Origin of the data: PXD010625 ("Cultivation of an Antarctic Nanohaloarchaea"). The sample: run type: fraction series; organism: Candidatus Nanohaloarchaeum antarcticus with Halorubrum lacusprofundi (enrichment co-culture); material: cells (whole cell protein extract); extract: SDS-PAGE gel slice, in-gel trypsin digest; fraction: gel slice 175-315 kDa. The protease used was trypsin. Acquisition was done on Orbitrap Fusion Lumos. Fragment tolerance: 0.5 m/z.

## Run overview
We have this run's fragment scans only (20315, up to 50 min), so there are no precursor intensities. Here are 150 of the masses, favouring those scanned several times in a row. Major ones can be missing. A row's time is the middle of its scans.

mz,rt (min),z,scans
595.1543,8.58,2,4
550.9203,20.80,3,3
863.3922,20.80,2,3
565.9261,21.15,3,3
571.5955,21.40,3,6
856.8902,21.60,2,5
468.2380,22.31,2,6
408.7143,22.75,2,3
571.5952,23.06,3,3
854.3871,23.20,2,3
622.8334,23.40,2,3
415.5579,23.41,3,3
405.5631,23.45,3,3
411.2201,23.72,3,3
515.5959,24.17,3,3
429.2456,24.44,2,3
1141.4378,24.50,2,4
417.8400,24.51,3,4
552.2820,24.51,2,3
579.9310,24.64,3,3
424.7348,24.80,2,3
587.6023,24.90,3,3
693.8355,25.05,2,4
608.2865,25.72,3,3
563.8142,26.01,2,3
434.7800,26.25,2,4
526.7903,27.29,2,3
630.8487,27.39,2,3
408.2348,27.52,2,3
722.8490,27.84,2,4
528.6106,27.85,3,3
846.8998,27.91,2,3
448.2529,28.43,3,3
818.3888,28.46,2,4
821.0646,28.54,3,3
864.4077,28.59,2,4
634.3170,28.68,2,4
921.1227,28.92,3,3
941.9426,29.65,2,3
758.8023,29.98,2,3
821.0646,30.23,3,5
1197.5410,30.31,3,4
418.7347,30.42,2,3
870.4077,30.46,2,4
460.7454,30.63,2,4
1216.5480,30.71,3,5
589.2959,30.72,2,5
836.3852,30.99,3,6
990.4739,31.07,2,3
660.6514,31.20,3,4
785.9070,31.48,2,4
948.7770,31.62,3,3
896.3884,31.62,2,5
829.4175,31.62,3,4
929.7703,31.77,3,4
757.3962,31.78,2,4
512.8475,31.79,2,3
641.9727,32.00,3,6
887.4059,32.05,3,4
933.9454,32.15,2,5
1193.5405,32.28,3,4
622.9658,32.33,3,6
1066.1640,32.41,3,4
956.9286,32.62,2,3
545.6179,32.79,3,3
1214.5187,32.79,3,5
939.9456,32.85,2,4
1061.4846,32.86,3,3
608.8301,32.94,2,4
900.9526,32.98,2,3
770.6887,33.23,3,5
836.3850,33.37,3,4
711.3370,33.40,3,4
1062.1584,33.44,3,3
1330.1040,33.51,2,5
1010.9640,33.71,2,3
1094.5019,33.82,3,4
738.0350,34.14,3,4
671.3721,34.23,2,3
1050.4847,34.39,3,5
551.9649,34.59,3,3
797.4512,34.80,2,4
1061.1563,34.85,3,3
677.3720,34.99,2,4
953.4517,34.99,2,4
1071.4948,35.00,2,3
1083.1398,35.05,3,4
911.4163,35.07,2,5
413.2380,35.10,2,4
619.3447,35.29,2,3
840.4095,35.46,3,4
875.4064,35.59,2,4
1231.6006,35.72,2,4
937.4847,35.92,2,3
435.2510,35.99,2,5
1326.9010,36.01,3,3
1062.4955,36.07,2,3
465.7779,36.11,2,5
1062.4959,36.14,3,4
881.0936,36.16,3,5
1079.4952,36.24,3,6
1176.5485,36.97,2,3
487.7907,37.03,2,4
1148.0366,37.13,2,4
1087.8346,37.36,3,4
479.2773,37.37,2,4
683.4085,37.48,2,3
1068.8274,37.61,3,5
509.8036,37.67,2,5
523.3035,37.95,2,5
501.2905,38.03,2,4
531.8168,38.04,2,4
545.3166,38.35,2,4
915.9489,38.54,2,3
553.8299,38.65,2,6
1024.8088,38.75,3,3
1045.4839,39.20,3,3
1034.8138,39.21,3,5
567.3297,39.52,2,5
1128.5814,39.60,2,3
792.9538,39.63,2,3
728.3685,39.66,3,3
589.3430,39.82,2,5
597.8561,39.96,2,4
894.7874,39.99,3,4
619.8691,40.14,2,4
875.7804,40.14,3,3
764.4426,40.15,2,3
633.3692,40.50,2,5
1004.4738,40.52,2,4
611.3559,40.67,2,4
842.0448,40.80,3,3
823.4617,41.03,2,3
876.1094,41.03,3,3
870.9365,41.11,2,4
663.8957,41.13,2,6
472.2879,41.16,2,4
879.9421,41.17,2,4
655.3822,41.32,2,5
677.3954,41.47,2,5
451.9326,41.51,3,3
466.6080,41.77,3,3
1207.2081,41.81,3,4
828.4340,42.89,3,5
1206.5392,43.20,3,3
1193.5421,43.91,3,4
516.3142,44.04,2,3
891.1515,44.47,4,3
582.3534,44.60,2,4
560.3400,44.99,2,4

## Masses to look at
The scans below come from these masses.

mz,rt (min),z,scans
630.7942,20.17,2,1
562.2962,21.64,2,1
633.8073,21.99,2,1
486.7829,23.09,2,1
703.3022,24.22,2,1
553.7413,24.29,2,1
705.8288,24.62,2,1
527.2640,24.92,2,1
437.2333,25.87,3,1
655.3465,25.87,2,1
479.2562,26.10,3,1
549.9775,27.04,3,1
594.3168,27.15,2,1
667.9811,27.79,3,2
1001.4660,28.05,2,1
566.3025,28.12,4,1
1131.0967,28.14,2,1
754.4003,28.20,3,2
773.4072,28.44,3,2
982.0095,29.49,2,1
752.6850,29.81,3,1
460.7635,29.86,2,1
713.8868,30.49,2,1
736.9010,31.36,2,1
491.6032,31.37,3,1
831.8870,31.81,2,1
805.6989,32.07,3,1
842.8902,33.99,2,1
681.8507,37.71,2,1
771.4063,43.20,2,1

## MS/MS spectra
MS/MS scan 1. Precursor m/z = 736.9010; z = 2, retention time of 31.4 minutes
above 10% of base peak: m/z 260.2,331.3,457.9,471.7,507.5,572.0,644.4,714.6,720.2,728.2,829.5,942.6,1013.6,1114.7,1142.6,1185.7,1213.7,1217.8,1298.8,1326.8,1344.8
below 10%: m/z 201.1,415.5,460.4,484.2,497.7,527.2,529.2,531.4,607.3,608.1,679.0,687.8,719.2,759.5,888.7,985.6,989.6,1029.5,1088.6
Rank 1: VREVTEDIAEALK [99%]
Peak identities: {"260.2": "y2", "331.3": "y3", "460.4": "y4", "531.4": "y5", "644.4": "y6", "759.5": "y7", "888.7": "y8", "989.6": "y9", "1088.6": "y10", "1217.8": "y11", "687.8": "y12++", "714.6": "b6", "829.5": "b7", "415.5": "b7++", "942.6": "b8", "471.7": "b8++", "1013.6": "b9", "507.5": "b9++", "1142.6": "b10", "572.0": "b10++", "1213.7": "b11", "607.3": "b11++", "1326.8": "b12", "985.6": "a9", "1114.7": "a10", "1185.7": "a11", "1298.8": "a12", "728.2": "precursor-H2O++"}

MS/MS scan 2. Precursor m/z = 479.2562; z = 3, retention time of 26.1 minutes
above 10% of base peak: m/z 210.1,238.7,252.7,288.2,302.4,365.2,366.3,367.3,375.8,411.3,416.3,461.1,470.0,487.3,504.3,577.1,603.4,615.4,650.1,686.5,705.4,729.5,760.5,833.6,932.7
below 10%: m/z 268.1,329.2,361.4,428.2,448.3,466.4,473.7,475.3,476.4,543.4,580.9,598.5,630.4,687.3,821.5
Rank 1: HSAAHVFAQALQR [99%]
Peak identities: {"416.3": "y3", "487.3": "y4", "615.4": "y5", "686.5": "y6", "833.6": "y7", "932.7": "y8", "650.1": "y12++", "367.3": "b4", "504.3": "b5", "252.7": "b5++", "603.4": "b6", "302.4": "b6++", "375.8": "b7++", "821.5": "b8", "411.3": "b8++", "475.3": "b9++", "598.5": "y5-NH3", "466.4": "b9-H2O++", "268.1": "a3", "473.7": "precursor-H2O+++", "687.3": "y6 isotope"}

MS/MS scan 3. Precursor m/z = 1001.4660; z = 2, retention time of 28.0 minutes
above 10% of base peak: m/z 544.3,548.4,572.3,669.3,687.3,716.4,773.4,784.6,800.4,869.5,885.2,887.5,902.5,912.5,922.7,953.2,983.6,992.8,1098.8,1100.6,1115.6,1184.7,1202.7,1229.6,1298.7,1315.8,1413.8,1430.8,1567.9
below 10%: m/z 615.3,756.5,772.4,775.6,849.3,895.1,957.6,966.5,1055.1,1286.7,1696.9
Rank 1: ASFEHDLSNVEGPAGTTNR [99%]
Peak identities: {"548.4": "y5", "716.4": "y7", "773.4": "y8", "902.5": "y9", "1115.6": "y11", "1202.7": "y12", "1315.8": "y13", "1430.8": "y14", "1567.9": "y15", "784.6": "y15++", "1696.9": "y16", "922.7": "y17++", "572.3": "b5", "687.3": "b6", "800.4": "b7", "887.5": "b8", "1100.6": "b10", "1229.6": "b11", "615.3": "b11++", "1286.7": "b12", "1184.7": "y12-H2O", "1298.7": "y13-NH3", "1413.8": "y14-NH3", "775.6": "y15-H2O++", "669.3": "b6-H2O", "869.5": "b8-H2O", "544.3": "a5", "772.4": "a7", "756.5": "y8-NH3 or b15++", "983.6": "b9-H2O or y10-H2O", "992.8": "precursor-H2O++"}

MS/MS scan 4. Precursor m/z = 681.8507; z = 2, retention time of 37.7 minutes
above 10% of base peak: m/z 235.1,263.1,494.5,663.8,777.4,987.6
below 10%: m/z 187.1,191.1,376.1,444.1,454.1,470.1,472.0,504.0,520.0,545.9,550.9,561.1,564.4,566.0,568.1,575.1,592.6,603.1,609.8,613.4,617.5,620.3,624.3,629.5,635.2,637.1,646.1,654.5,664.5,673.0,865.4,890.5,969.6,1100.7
Rank 1: MMIPLC(cam)IETVR [99%]
Peak identities: {"617.5": "y5", "777.4": "y6", "890.5": "y7", "987.6": "y8", "494.5": "y8++", "1100.7": "y9", "550.9": "y9++", "263.1": "b2", "376.1": "b3", "969.6": "y8-H2O", "235.1": "a2", "673.0": "precursor-H2O++"}

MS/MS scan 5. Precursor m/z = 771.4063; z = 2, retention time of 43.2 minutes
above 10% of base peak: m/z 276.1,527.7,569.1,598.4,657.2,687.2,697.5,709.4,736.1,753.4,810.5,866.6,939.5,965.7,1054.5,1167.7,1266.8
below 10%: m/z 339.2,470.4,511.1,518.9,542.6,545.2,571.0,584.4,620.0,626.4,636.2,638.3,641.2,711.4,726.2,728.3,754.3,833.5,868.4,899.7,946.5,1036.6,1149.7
Rank 1: ADDPKAVLEDLVSGI [99%]
Peak identities: {"736.1": "y14++", "598.4": "b6", "697.5": "b7", "810.5": "b8", "939.5": "b9", "1054.5": "b10", "1167.7": "b11", "584.4": "b11++", "1266.8": "b12", "1036.6": "b10-H2O", "518.9": "b10-H2O++", "1149.7": "b11-H2O", "470.4": "y5-H2O or b9++"}

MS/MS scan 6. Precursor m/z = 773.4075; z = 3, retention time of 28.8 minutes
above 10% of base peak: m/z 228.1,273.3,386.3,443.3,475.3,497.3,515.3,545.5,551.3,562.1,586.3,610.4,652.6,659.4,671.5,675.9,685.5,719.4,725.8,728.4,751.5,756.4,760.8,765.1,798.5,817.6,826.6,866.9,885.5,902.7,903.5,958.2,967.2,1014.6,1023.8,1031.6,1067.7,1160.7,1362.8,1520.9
Rank 1: (cam)-SKLEAVLSASDEKPSSSVVEAK [70%]
Peak identities: {"545.5": "y5", "719.4": "y7", "903.5": "y9", "1031.6": "y10", "1160.7": "y11", "1362.8": "y13", "1520.9": "y15", "760.8": "y15++", "817.6": "y16++", "866.9": "y17++", "902.7": "y18++", "967.2": "y19++", "1023.8": "y20++", "725.8": "y21+++", "273.3": "b2", "386.3": "b3", "515.3": "b4", "586.3": "b5", "685.5": "b6", "798.5": "b7", "885.5": "b8", "443.3": "b8++", "958.2": "y19-H2O++", "497.3": "b4-H2O", "1014.6": "y10-NH3 or y20-H2O++"}

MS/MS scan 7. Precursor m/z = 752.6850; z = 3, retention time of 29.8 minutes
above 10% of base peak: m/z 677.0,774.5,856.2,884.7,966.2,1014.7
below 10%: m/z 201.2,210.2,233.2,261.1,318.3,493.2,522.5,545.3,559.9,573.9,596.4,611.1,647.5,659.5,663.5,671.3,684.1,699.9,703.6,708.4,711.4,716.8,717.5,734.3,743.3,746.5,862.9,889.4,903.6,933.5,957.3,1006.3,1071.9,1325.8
Rank 1: LDPYGYDDVERSGEATEAIR [99%]
Peak identities: {"933.5": "y9", "545.3": "y10++", "659.5": "y12++", "716.8": "y13++", "774.5": "y14++", "856.2": "y15++", "884.7": "y16++", "966.2": "y17++", "1014.7": "y18++", "677.0": "y18+++", "1071.9": "y19++", "734.3": "b13++", "201.2": "a2"}

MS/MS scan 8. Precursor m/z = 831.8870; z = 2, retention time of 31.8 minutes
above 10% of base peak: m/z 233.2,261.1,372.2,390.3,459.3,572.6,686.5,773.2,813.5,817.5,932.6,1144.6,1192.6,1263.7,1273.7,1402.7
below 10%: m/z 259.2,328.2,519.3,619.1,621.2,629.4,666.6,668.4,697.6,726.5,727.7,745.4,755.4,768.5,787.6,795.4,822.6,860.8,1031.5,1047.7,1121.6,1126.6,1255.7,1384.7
Rank 1: FLEEPDDMGGLSPQK [99%]
Peak identities: {"459.3": "y4", "572.6": "y5", "629.4": "y6", "686.5": "y7", "817.5": "y8", "932.6": "y9", "1047.7": "y10", "1144.6": "y11", "1273.7": "y12", "1402.7": "y13", "261.1": "b2", "390.3": "b3", "519.3": "b4", "668.4": "y7-H2O", "1126.6": "y11-H2O", "1255.7": "y12-H2O", "1384.7": "y13-H2O", "233.2": "a2", "1263.7": "a12", "372.2": "y3 or b3-H2O"}

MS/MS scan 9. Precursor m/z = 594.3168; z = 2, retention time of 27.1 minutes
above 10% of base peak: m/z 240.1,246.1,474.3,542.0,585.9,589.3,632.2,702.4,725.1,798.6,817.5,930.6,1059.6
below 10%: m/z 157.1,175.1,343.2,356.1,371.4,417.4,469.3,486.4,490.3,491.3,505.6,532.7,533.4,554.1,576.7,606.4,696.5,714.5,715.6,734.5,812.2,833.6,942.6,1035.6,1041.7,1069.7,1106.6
Rank 1: KELDLDVEAR [99%]
Peak identities: {"175.1": "y1", "246.1": "y2", "474.3": "y4", "589.3": "y5", "702.4": "y6", "817.5": "y7", "930.6": "y8", "1059.6": "y9", "371.4": "b3", "486.4": "b4", "714.5": "b6", "942.6": "b8", "157.1": "y1-H2O", "1041.7": "y9-H2O", "240.1": "b2-H2O", "469.3": "b4-NH3", "696.5": "b6-H2O", "715.6": "b6 isotope"}

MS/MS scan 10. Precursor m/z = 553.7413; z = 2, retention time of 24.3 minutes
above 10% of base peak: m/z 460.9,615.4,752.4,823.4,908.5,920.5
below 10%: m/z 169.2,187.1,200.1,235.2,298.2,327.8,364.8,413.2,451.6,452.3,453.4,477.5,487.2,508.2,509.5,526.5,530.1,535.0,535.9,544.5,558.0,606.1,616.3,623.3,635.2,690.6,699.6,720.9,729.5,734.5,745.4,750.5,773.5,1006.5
Rank 1: GEPAEDGFER [98%]
Peak identities: {"508.2": "y4", "623.3": "y5", "752.4": "y6", "823.4": "y7", "920.5": "y8", "460.9": "y8++", "187.1": "b2", "734.5": "y6-H2O", "169.2": "b2-H2O"}

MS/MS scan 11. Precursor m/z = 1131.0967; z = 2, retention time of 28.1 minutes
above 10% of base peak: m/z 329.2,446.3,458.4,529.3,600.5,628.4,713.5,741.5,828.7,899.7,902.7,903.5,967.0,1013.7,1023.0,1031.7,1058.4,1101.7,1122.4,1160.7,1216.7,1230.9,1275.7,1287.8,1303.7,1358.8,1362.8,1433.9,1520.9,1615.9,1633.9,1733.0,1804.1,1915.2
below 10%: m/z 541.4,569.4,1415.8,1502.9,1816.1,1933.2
Rank 1: SKLEAVLSASDEKPSSSVVEAK [99%]
Peak identities: {"446.3": "y4", "903.5": "y9", "1031.7": "y10", "1160.7": "y11", "1275.7": "y12", "1362.8": "y13", "1433.9": "y14", "1520.9": "y15", "1633.9": "y16", "1733.0": "y17", "1804.1": "y18", "902.7": "y18++", "1933.2": "y19", "967.0": "y19++", "458.4": "b4", "529.3": "b5", "628.4": "b6", "741.5": "b7", "828.7": "b8", "899.7": "b9", "1101.7": "b11", "1230.9": "b12", "1358.8": "b13", "1816.1": "b18", "1915.2": "b19", "1058.4": "b21++", "1415.8": "y14-H2O", "1502.9": "y15-H2O", "1615.9": "y16-H2O", "600.5": "a6", "713.5": "a7", "329.2": "b3 or y3-H2O", "1013.7": "y10-H2O or b20-H2O++", "1122.4": "precursor-H2O++"}

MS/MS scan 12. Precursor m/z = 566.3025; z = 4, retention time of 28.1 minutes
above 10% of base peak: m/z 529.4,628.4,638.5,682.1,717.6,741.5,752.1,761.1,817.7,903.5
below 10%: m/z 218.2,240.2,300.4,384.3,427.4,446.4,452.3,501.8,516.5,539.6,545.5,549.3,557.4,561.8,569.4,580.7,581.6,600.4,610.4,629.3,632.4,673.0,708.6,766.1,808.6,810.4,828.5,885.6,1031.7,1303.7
Rank 1: SKLEAVLSASDEKPSSSVVEAK picked at isotope +1 [99%]
Peak identities: {"218.2": "y2", "446.4": "y4", "545.5": "y5", "632.4": "y6", "903.5": "y9", "452.3": "y9++", "1031.7": "y10", "516.5": "y10++", "580.7": "y11++", "638.5": "y12++", "682.1": "y13++", "717.6": "y14++", "761.1": "y15++", "817.7": "y16++", "529.4": "b5", "628.4": "b6", "741.5": "b7", "828.5": "b8", "885.6": "y9-H2O", "673.0": "y13-H2O++", "752.1": "y15-H2O++", "808.6": "y16-H2O++", "610.4": "b6-H2O", "810.4": "b8-H2O", "561.8": "precursor-H2O++++", "629.3": "b6 isotope"}

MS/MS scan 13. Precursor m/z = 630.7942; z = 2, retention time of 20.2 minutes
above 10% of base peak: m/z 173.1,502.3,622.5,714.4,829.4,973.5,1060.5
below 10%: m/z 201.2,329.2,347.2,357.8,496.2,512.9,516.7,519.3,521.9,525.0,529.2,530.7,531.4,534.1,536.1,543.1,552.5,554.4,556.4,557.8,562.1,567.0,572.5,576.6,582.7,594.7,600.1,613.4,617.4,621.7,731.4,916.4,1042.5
Rank 1: TVSGSDPDANAAR [99%]
Peak identities: {"502.3": "y5", "617.4": "y6", "714.4": "y7", "357.8": "y7++", "829.4": "y8", "916.4": "y9", "973.5": "y10", "1060.5": "y11", "201.2": "b2", "1042.5": "y11-H2O", "529.2": "b6-H2O", "173.1": "a2", "519.3": "a6", "731.4": "a8"}

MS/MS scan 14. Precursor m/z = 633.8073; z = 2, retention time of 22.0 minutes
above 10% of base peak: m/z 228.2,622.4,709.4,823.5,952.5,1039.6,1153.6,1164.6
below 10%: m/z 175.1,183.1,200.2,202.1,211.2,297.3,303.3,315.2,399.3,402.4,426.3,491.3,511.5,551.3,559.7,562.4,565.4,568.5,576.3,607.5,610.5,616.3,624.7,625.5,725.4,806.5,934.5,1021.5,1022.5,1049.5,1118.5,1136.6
Rank 1: INSENSGYVQR [99%]
Peak identities: {"175.1": "y1", "303.3": "y2", "402.4": "y3", "565.4": "y4", "622.4": "y5", "709.4": "y6", "823.5": "y7", "952.5": "y8", "1039.6": "y9", "1153.6": "y10", "228.2": "b2", "315.2": "b3", "806.5": "y7-NH3", "934.5": "y8-H2O", "1021.5": "y9-H2O", "1136.6": "y10-NH3", "211.2": "b2-NH3", "297.3": "b3-H2O", "426.3": "b4-H2O", "200.2": "a2"}

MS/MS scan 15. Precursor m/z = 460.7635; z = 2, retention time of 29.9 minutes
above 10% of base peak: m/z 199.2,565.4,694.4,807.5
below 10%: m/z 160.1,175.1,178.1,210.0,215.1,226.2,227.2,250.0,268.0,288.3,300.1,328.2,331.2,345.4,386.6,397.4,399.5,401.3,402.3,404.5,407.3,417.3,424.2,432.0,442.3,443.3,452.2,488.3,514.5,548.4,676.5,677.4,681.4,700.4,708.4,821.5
Rank 1: LLEYNLR [99%]
Peak identities: {"175.1": "y1", "288.3": "y2", "402.3": "y3", "565.4": "y4", "694.4": "y5", "807.5": "y6", "404.5": "y6++", "227.2": "b2", "676.5": "y5-H2O", "199.2": "a2"}

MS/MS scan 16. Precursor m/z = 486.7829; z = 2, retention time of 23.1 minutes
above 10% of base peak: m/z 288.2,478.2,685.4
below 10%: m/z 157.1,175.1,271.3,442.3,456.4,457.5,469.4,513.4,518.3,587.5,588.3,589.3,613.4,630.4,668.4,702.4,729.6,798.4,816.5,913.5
Rank 1: RSVVAGDLR [99%]
Peak identities: {"175.1": "y1", "288.2": "y2", "816.5": "y8", "685.4": "b7", "157.1": "y1-H2O", "613.4": "y6-NH3", "668.4": "b7-NH3"}

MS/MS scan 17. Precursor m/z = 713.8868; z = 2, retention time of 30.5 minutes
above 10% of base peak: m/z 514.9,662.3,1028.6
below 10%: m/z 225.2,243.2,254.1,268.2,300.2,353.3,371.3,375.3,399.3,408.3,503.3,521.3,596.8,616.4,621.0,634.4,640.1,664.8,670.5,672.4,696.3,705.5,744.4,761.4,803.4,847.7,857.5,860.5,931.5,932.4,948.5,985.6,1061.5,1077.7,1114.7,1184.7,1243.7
Rank 1: ELGVPAVVGTGNGTR [99%]
Peak identities: {"662.3": "y7", "761.4": "y8", "860.5": "y9", "931.5": "y10", "1028.6": "y11", "514.9": "y11++", "1184.7": "y13", "243.2": "b2", "300.2": "b3", "399.3": "b4", "744.4": "y8-NH3", "225.2": "b2-H2O", "1077.7": "b12-NH3", "371.3": "a4"}

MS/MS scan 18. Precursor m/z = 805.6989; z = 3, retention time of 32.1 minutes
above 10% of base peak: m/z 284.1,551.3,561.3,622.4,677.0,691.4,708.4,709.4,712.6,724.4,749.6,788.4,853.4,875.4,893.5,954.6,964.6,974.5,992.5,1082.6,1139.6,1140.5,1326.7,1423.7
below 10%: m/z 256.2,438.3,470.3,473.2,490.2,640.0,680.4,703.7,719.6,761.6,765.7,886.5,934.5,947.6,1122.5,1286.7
Rank 1: HDGAGIASPSVPWGETEYAAEDR [99%]
Peak identities: {"490.2": "y4", "561.3": "y5", "724.4": "y6", "853.4": "y7", "954.6": "y8", "1140.5": "y10", "1326.7": "y11", "1423.7": "y12", "712.6": "y12++", "1139.6": "y22++", "438.3": "b5", "551.3": "b6", "622.4": "b7", "709.4": "b8", "893.5": "b10", "992.5": "b11", "473.2": "y4-NH3", "1122.5": "y10-H2O", "691.4": "b8-H2O", "788.4": "b9-H2O", "875.4": "b10-H2O", "974.5": "b11-H2O"}

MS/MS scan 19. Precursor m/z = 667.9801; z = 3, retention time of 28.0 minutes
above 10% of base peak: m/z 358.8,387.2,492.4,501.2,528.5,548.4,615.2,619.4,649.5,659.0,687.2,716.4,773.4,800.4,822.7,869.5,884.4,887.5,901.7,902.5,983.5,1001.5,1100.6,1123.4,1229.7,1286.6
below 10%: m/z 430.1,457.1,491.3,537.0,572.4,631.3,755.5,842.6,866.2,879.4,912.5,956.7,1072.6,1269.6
The same neutral mass as scan 3, in a different charge state and at about the same time. Shared peaks include that scan's b8, b10, b11, b12, y5, y7, y8 and y9.
Rank 1: ASFEHDLSNVEGPAGTTNR [99%]
Peak identities: {"491.3": "y4", "548.4": "y5", "619.4": "y6", "716.4": "y7", "358.8": "y7++", "773.4": "y8", "387.2": "y8++", "902.5": "y9", "572.4": "b5", "687.2": "b6", "800.4": "b7", "887.5": "b8", "1100.6": "b10", "1229.7": "b11", "1286.6": "b12", "755.5": "y8-H2O", "649.5": "y13-H2O++", "869.5": "b8-H2O", "983.5": "b9-H2O", "1269.6": "b12-NH3", "492.4": "b9-H2O++ or y10-H2O++", "501.2": "y10++ or b9++", "1001.5": "b9 or y10"}

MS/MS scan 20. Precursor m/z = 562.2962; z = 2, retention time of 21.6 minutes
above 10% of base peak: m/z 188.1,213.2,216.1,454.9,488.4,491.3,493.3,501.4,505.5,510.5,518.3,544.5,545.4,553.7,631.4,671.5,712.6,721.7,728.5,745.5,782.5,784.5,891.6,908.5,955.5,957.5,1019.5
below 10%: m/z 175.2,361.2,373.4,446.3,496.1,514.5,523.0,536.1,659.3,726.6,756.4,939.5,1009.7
Rank 1: NTYNLNTKR [99%]
Peak identities: {"175.2": "y1", "518.3": "y4", "631.4": "y5", "745.5": "y6", "373.4": "y6++", "908.5": "y7", "454.9": "y7++", "1009.7": "y8", "505.5": "y8++", "216.1": "b2", "493.3": "b4", "728.5": "y6-NH3", "891.6": "y7-NH3", "361.2": "b3-H2O", "188.1": "a2", "553.7": "precursor-H2O++"}

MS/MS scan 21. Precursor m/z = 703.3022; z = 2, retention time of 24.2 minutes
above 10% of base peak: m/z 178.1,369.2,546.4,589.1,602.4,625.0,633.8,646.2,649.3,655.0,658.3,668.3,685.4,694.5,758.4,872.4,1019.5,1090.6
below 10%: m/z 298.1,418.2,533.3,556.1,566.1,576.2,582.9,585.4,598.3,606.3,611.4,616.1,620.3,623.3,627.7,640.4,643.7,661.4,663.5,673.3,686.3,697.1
Rank 1: EGEAFNPQDNER [99%]
Peak identities: {"418.2": "y3", "533.3": "y4", "661.4": "y5", "758.4": "y6", "872.4": "y7", "1019.5": "y8", "1090.6": "y9", "298.1": "b3-H2O", "369.2": "b4-H2O", "620.3": "a6", "694.5": "precursor-H2O++"}

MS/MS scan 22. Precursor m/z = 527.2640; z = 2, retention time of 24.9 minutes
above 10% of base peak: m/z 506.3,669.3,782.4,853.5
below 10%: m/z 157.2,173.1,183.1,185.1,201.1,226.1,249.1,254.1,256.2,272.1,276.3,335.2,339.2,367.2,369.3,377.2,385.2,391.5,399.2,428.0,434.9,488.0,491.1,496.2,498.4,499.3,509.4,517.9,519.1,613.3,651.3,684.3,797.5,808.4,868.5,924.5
Rank 1: EAALYETTR [99%]
Peak identities: {"276.3": "y2", "377.2": "y3", "506.3": "y4", "669.3": "y5", "335.2": "y5++", "782.4": "y6", "853.5": "y7", "924.5": "y8", "201.1": "b2", "272.1": "b3", "385.2": "b4", "157.2": "y1-H2O", "651.3": "y5-H2O", "183.1": "b2-H2O", "254.1": "b3-H2O", "367.2": "b4-H2O", "173.1": "a2"}

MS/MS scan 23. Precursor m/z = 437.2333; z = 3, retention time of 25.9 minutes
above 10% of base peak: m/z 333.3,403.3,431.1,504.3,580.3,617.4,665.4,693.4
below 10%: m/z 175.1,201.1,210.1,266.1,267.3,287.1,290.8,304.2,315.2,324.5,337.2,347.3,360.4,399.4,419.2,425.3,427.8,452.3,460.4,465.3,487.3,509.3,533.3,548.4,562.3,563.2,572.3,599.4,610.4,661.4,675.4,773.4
Rank 1: AGHAQDIITVER [99%]
Peak identities: {"175.1": "y1", "304.2": "y2", "403.3": "y3", "504.3": "y4", "617.4": "y5", "266.1": "b3", "337.2": "b4", "465.3": "b5", "580.3": "b6", "290.8": "b6++", "693.4": "b7", "347.3": "b7++", "599.4": "y5-H2O", "562.3": "b6-H2O", "665.4": "a7", "431.1": "precursor-H2O+++"}

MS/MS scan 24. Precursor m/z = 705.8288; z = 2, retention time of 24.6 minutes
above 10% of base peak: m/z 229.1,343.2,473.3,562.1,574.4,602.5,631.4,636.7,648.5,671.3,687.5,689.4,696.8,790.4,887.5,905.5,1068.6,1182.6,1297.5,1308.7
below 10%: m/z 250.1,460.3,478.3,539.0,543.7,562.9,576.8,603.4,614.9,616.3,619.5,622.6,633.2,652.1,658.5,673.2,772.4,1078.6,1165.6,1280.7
Rank 1: LDNYDTDTAQVR [99%]
Peak identities: {"473.3": "y4", "574.4": "y5", "689.4": "y6", "790.4": "y7", "905.5": "y8", "1068.6": "y9", "1182.6": "y10", "1297.5": "y11", "229.1": "b2", "343.2": "b3", "671.3": "y6-H2O", "772.4": "y7-H2O", "887.5": "y8-H2O", "1165.6": "y10-NH3", "1280.7": "y11-NH3", "478.3": "a4", "696.8": "precursor-H2O++"}

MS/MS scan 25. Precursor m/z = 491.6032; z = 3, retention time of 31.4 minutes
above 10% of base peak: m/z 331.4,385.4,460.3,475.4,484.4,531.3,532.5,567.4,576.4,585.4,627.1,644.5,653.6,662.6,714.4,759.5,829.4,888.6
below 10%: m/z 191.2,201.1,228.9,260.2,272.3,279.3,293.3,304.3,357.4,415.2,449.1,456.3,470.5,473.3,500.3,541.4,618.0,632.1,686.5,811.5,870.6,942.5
Same neutral mass as scan 1, in a different charge state and at about the same time. Shared peaks include scan 1's b8, y2, y3, y4, y5, y6, y7 and y8.
Rank 1: VREVTEDIAEALK [99%]
Peak identities: {"260.2": "y2", "331.4": "y3", "460.3": "y4", "531.3": "y5", "644.5": "y6", "759.5": "y7", "888.6": "y8", "385.4": "b3", "484.4": "b4", "585.4": "b5", "293.3": "b5++", "714.4": "b6", "829.4": "b7", "415.2": "b7++", "942.5": "b8", "567.4": "b5-H2O", "811.5": "b7-H2O", "532.5": "y5 isotope"}

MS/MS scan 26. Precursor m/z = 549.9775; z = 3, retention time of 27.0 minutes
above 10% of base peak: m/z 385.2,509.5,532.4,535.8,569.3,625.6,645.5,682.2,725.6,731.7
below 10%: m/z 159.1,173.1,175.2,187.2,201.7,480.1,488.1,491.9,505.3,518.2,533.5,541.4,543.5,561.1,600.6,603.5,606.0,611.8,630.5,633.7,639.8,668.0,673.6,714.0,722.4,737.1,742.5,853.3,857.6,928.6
Rank 1: no reliable match

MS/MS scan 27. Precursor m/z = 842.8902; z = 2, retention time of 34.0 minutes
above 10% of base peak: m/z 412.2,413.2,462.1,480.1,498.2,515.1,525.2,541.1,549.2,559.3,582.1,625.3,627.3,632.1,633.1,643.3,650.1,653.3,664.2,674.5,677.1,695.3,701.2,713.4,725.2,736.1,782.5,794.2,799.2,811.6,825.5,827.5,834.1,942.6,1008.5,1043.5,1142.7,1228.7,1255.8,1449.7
Rank 1: QGDELVTDYDSMIAK [99%]
Peak identities: {"462.1": "y4", "549.2": "y5", "664.2": "y6", "827.5": "y7", "942.6": "y8", "1043.5": "y9", "1142.7": "y10", "1255.8": "y11", "412.2": "b4-H2O", "413.2": "b4-NH3", "525.2": "b5-H2O", "625.3": "b6-NH3", "1449.7": "b13-H2O", "834.1": "precursor-H2O++"}

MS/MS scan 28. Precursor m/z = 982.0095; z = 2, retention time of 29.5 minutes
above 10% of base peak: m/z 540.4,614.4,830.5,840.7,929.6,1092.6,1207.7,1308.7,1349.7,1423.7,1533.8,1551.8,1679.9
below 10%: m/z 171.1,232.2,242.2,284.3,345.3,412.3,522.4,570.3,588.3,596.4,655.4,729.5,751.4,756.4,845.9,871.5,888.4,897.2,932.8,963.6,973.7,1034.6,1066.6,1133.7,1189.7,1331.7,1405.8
Rank 1: VALKQDTDYVTDPTAIGR [99%]
Peak identities: {"232.2": "y2", "345.3": "y3", "614.4": "y6", "729.5": "y7", "830.5": "y8", "929.6": "y9", "1092.6": "y10", "1207.7": "y11", "1308.7": "y12", "1423.7": "y13", "1551.8": "y14", "1679.9": "y15", "840.7": "y15++", "897.2": "y16++", "932.8": "y17++", "171.1": "b2", "284.3": "b3", "412.3": "b4", "540.4": "b5", "655.4": "b6", "756.4": "b7", "871.5": "b8", "1034.6": "b9", "1133.7": "b10", "1349.7": "b12", "596.4": "y6-H2O", "1189.7": "y11-H2O", "1405.8": "y13-H2O", "1533.8": "y14-H2O", "522.4": "b5-H2O", "1331.7": "b12-H2O"}

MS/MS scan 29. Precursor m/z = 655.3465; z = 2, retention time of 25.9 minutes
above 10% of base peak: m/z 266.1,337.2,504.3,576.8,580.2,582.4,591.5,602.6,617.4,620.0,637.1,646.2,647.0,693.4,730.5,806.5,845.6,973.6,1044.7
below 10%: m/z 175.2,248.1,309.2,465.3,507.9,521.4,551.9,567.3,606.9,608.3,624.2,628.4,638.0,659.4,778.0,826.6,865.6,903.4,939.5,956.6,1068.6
The same neutral mass as scan 23, in a different charge state and at about the same time. Recurring here: scan 23's b3, b4, b5, b6, b7, y1, y4 and y5.
Rank 1: AGHAQDIITVER [99%]
Peak identities: {"175.2": "y1", "504.3": "y4", "617.4": "y5", "730.5": "y6", "845.6": "y7", "973.6": "y8", "1044.7": "y9", "591.5": "y10++", "620.0": "y11++", "266.1": "b3", "337.2": "b4", "465.3": "b5", "580.2": "b6", "693.4": "b7", "806.5": "b8", "956.6": "y8-NH3", "582.4": "y10-H2O++", "248.1": "b3-H2O", "309.2": "a4", "646.2": "precursor-H2O++"}

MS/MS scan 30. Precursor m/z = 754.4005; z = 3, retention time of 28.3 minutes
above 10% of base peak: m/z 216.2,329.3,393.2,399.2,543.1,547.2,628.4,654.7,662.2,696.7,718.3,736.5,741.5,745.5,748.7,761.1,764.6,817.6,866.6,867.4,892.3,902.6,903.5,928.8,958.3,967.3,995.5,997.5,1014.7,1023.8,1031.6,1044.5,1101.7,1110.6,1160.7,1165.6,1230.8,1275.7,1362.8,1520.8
Same neutral mass as scan 11, at another charge and at about the same time. Shared peaks include that scan's y9, y10, y11, y12, y13, y15, y18++ and y19++.
Rank 1: SKLEAVLSASDEKPSSSVVEAK [99%]
Peak identities: {"903.5": "y9", "1031.6": "y10", "1160.7": "y11", "1275.7": "y12", "1362.8": "y13", "1520.8": "y15", "761.1": "y15++", "817.6": "y16++", "902.6": "y18++", "967.3": "y19++", "1023.8": "y20++", "216.2": "b2", "329.3": "b3", "628.4": "b6", "741.5": "b7", "1101.7": "b11", "1230.8": "b12", "958.3": "b19++", "1014.7": "y10-NH3 or y20-H2O++", "748.7": "precursor-H2O+++"}

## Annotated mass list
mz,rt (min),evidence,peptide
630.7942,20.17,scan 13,TVSGSDPDANAAR
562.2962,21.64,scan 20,NTYNLNTKR
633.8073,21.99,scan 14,INSENSGYVQR
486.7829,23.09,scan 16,RSVVAGDLR
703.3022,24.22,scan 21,EGEAFNPQDNER
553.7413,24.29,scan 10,GEPAEDGFER
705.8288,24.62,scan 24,LDNYDTDTAQVR
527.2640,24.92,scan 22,EAALYETTR
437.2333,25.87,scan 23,AGHAQDIITVER
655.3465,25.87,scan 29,AGHAQDIITVER
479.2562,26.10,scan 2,HSAAHVFAQALQR
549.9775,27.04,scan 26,unassigned
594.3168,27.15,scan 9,KELDLDVEAR
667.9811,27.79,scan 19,ASFEHDLSNVEGPAGTTNR
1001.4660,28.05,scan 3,ASFEHDLSNVEGPAGTTNR
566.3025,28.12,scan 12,SKLEAVLSASDEKPSSSVVEAK picked at isotope +1
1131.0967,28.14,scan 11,SKLEAVLSASDEKPSSSVVEAK
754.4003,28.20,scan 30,SKLEAVLSASDEKPSSSVVEAK
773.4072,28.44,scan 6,(cam)-SKLEAVLSASDEKPSSSVVEAK (uncertain)
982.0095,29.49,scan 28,VALKQDTDYVTDPTAIGR
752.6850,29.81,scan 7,LDPYGYDDVERSGEATEAIR
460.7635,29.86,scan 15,LLEYNLR
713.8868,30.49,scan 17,ELGVPAVVGTGNGTR
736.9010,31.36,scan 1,VREVTEDIAEALK
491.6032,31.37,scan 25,VREVTEDIAEALK
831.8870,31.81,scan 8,FLEEPDDMGGLSPQK
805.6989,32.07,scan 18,HDGAGIASPSVPWGETEYAAEDR
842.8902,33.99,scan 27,QGDELVTDYDSMIAK
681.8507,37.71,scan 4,MMIPLC(cam)IETVR
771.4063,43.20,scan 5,ADDPKAVLEDLVSGI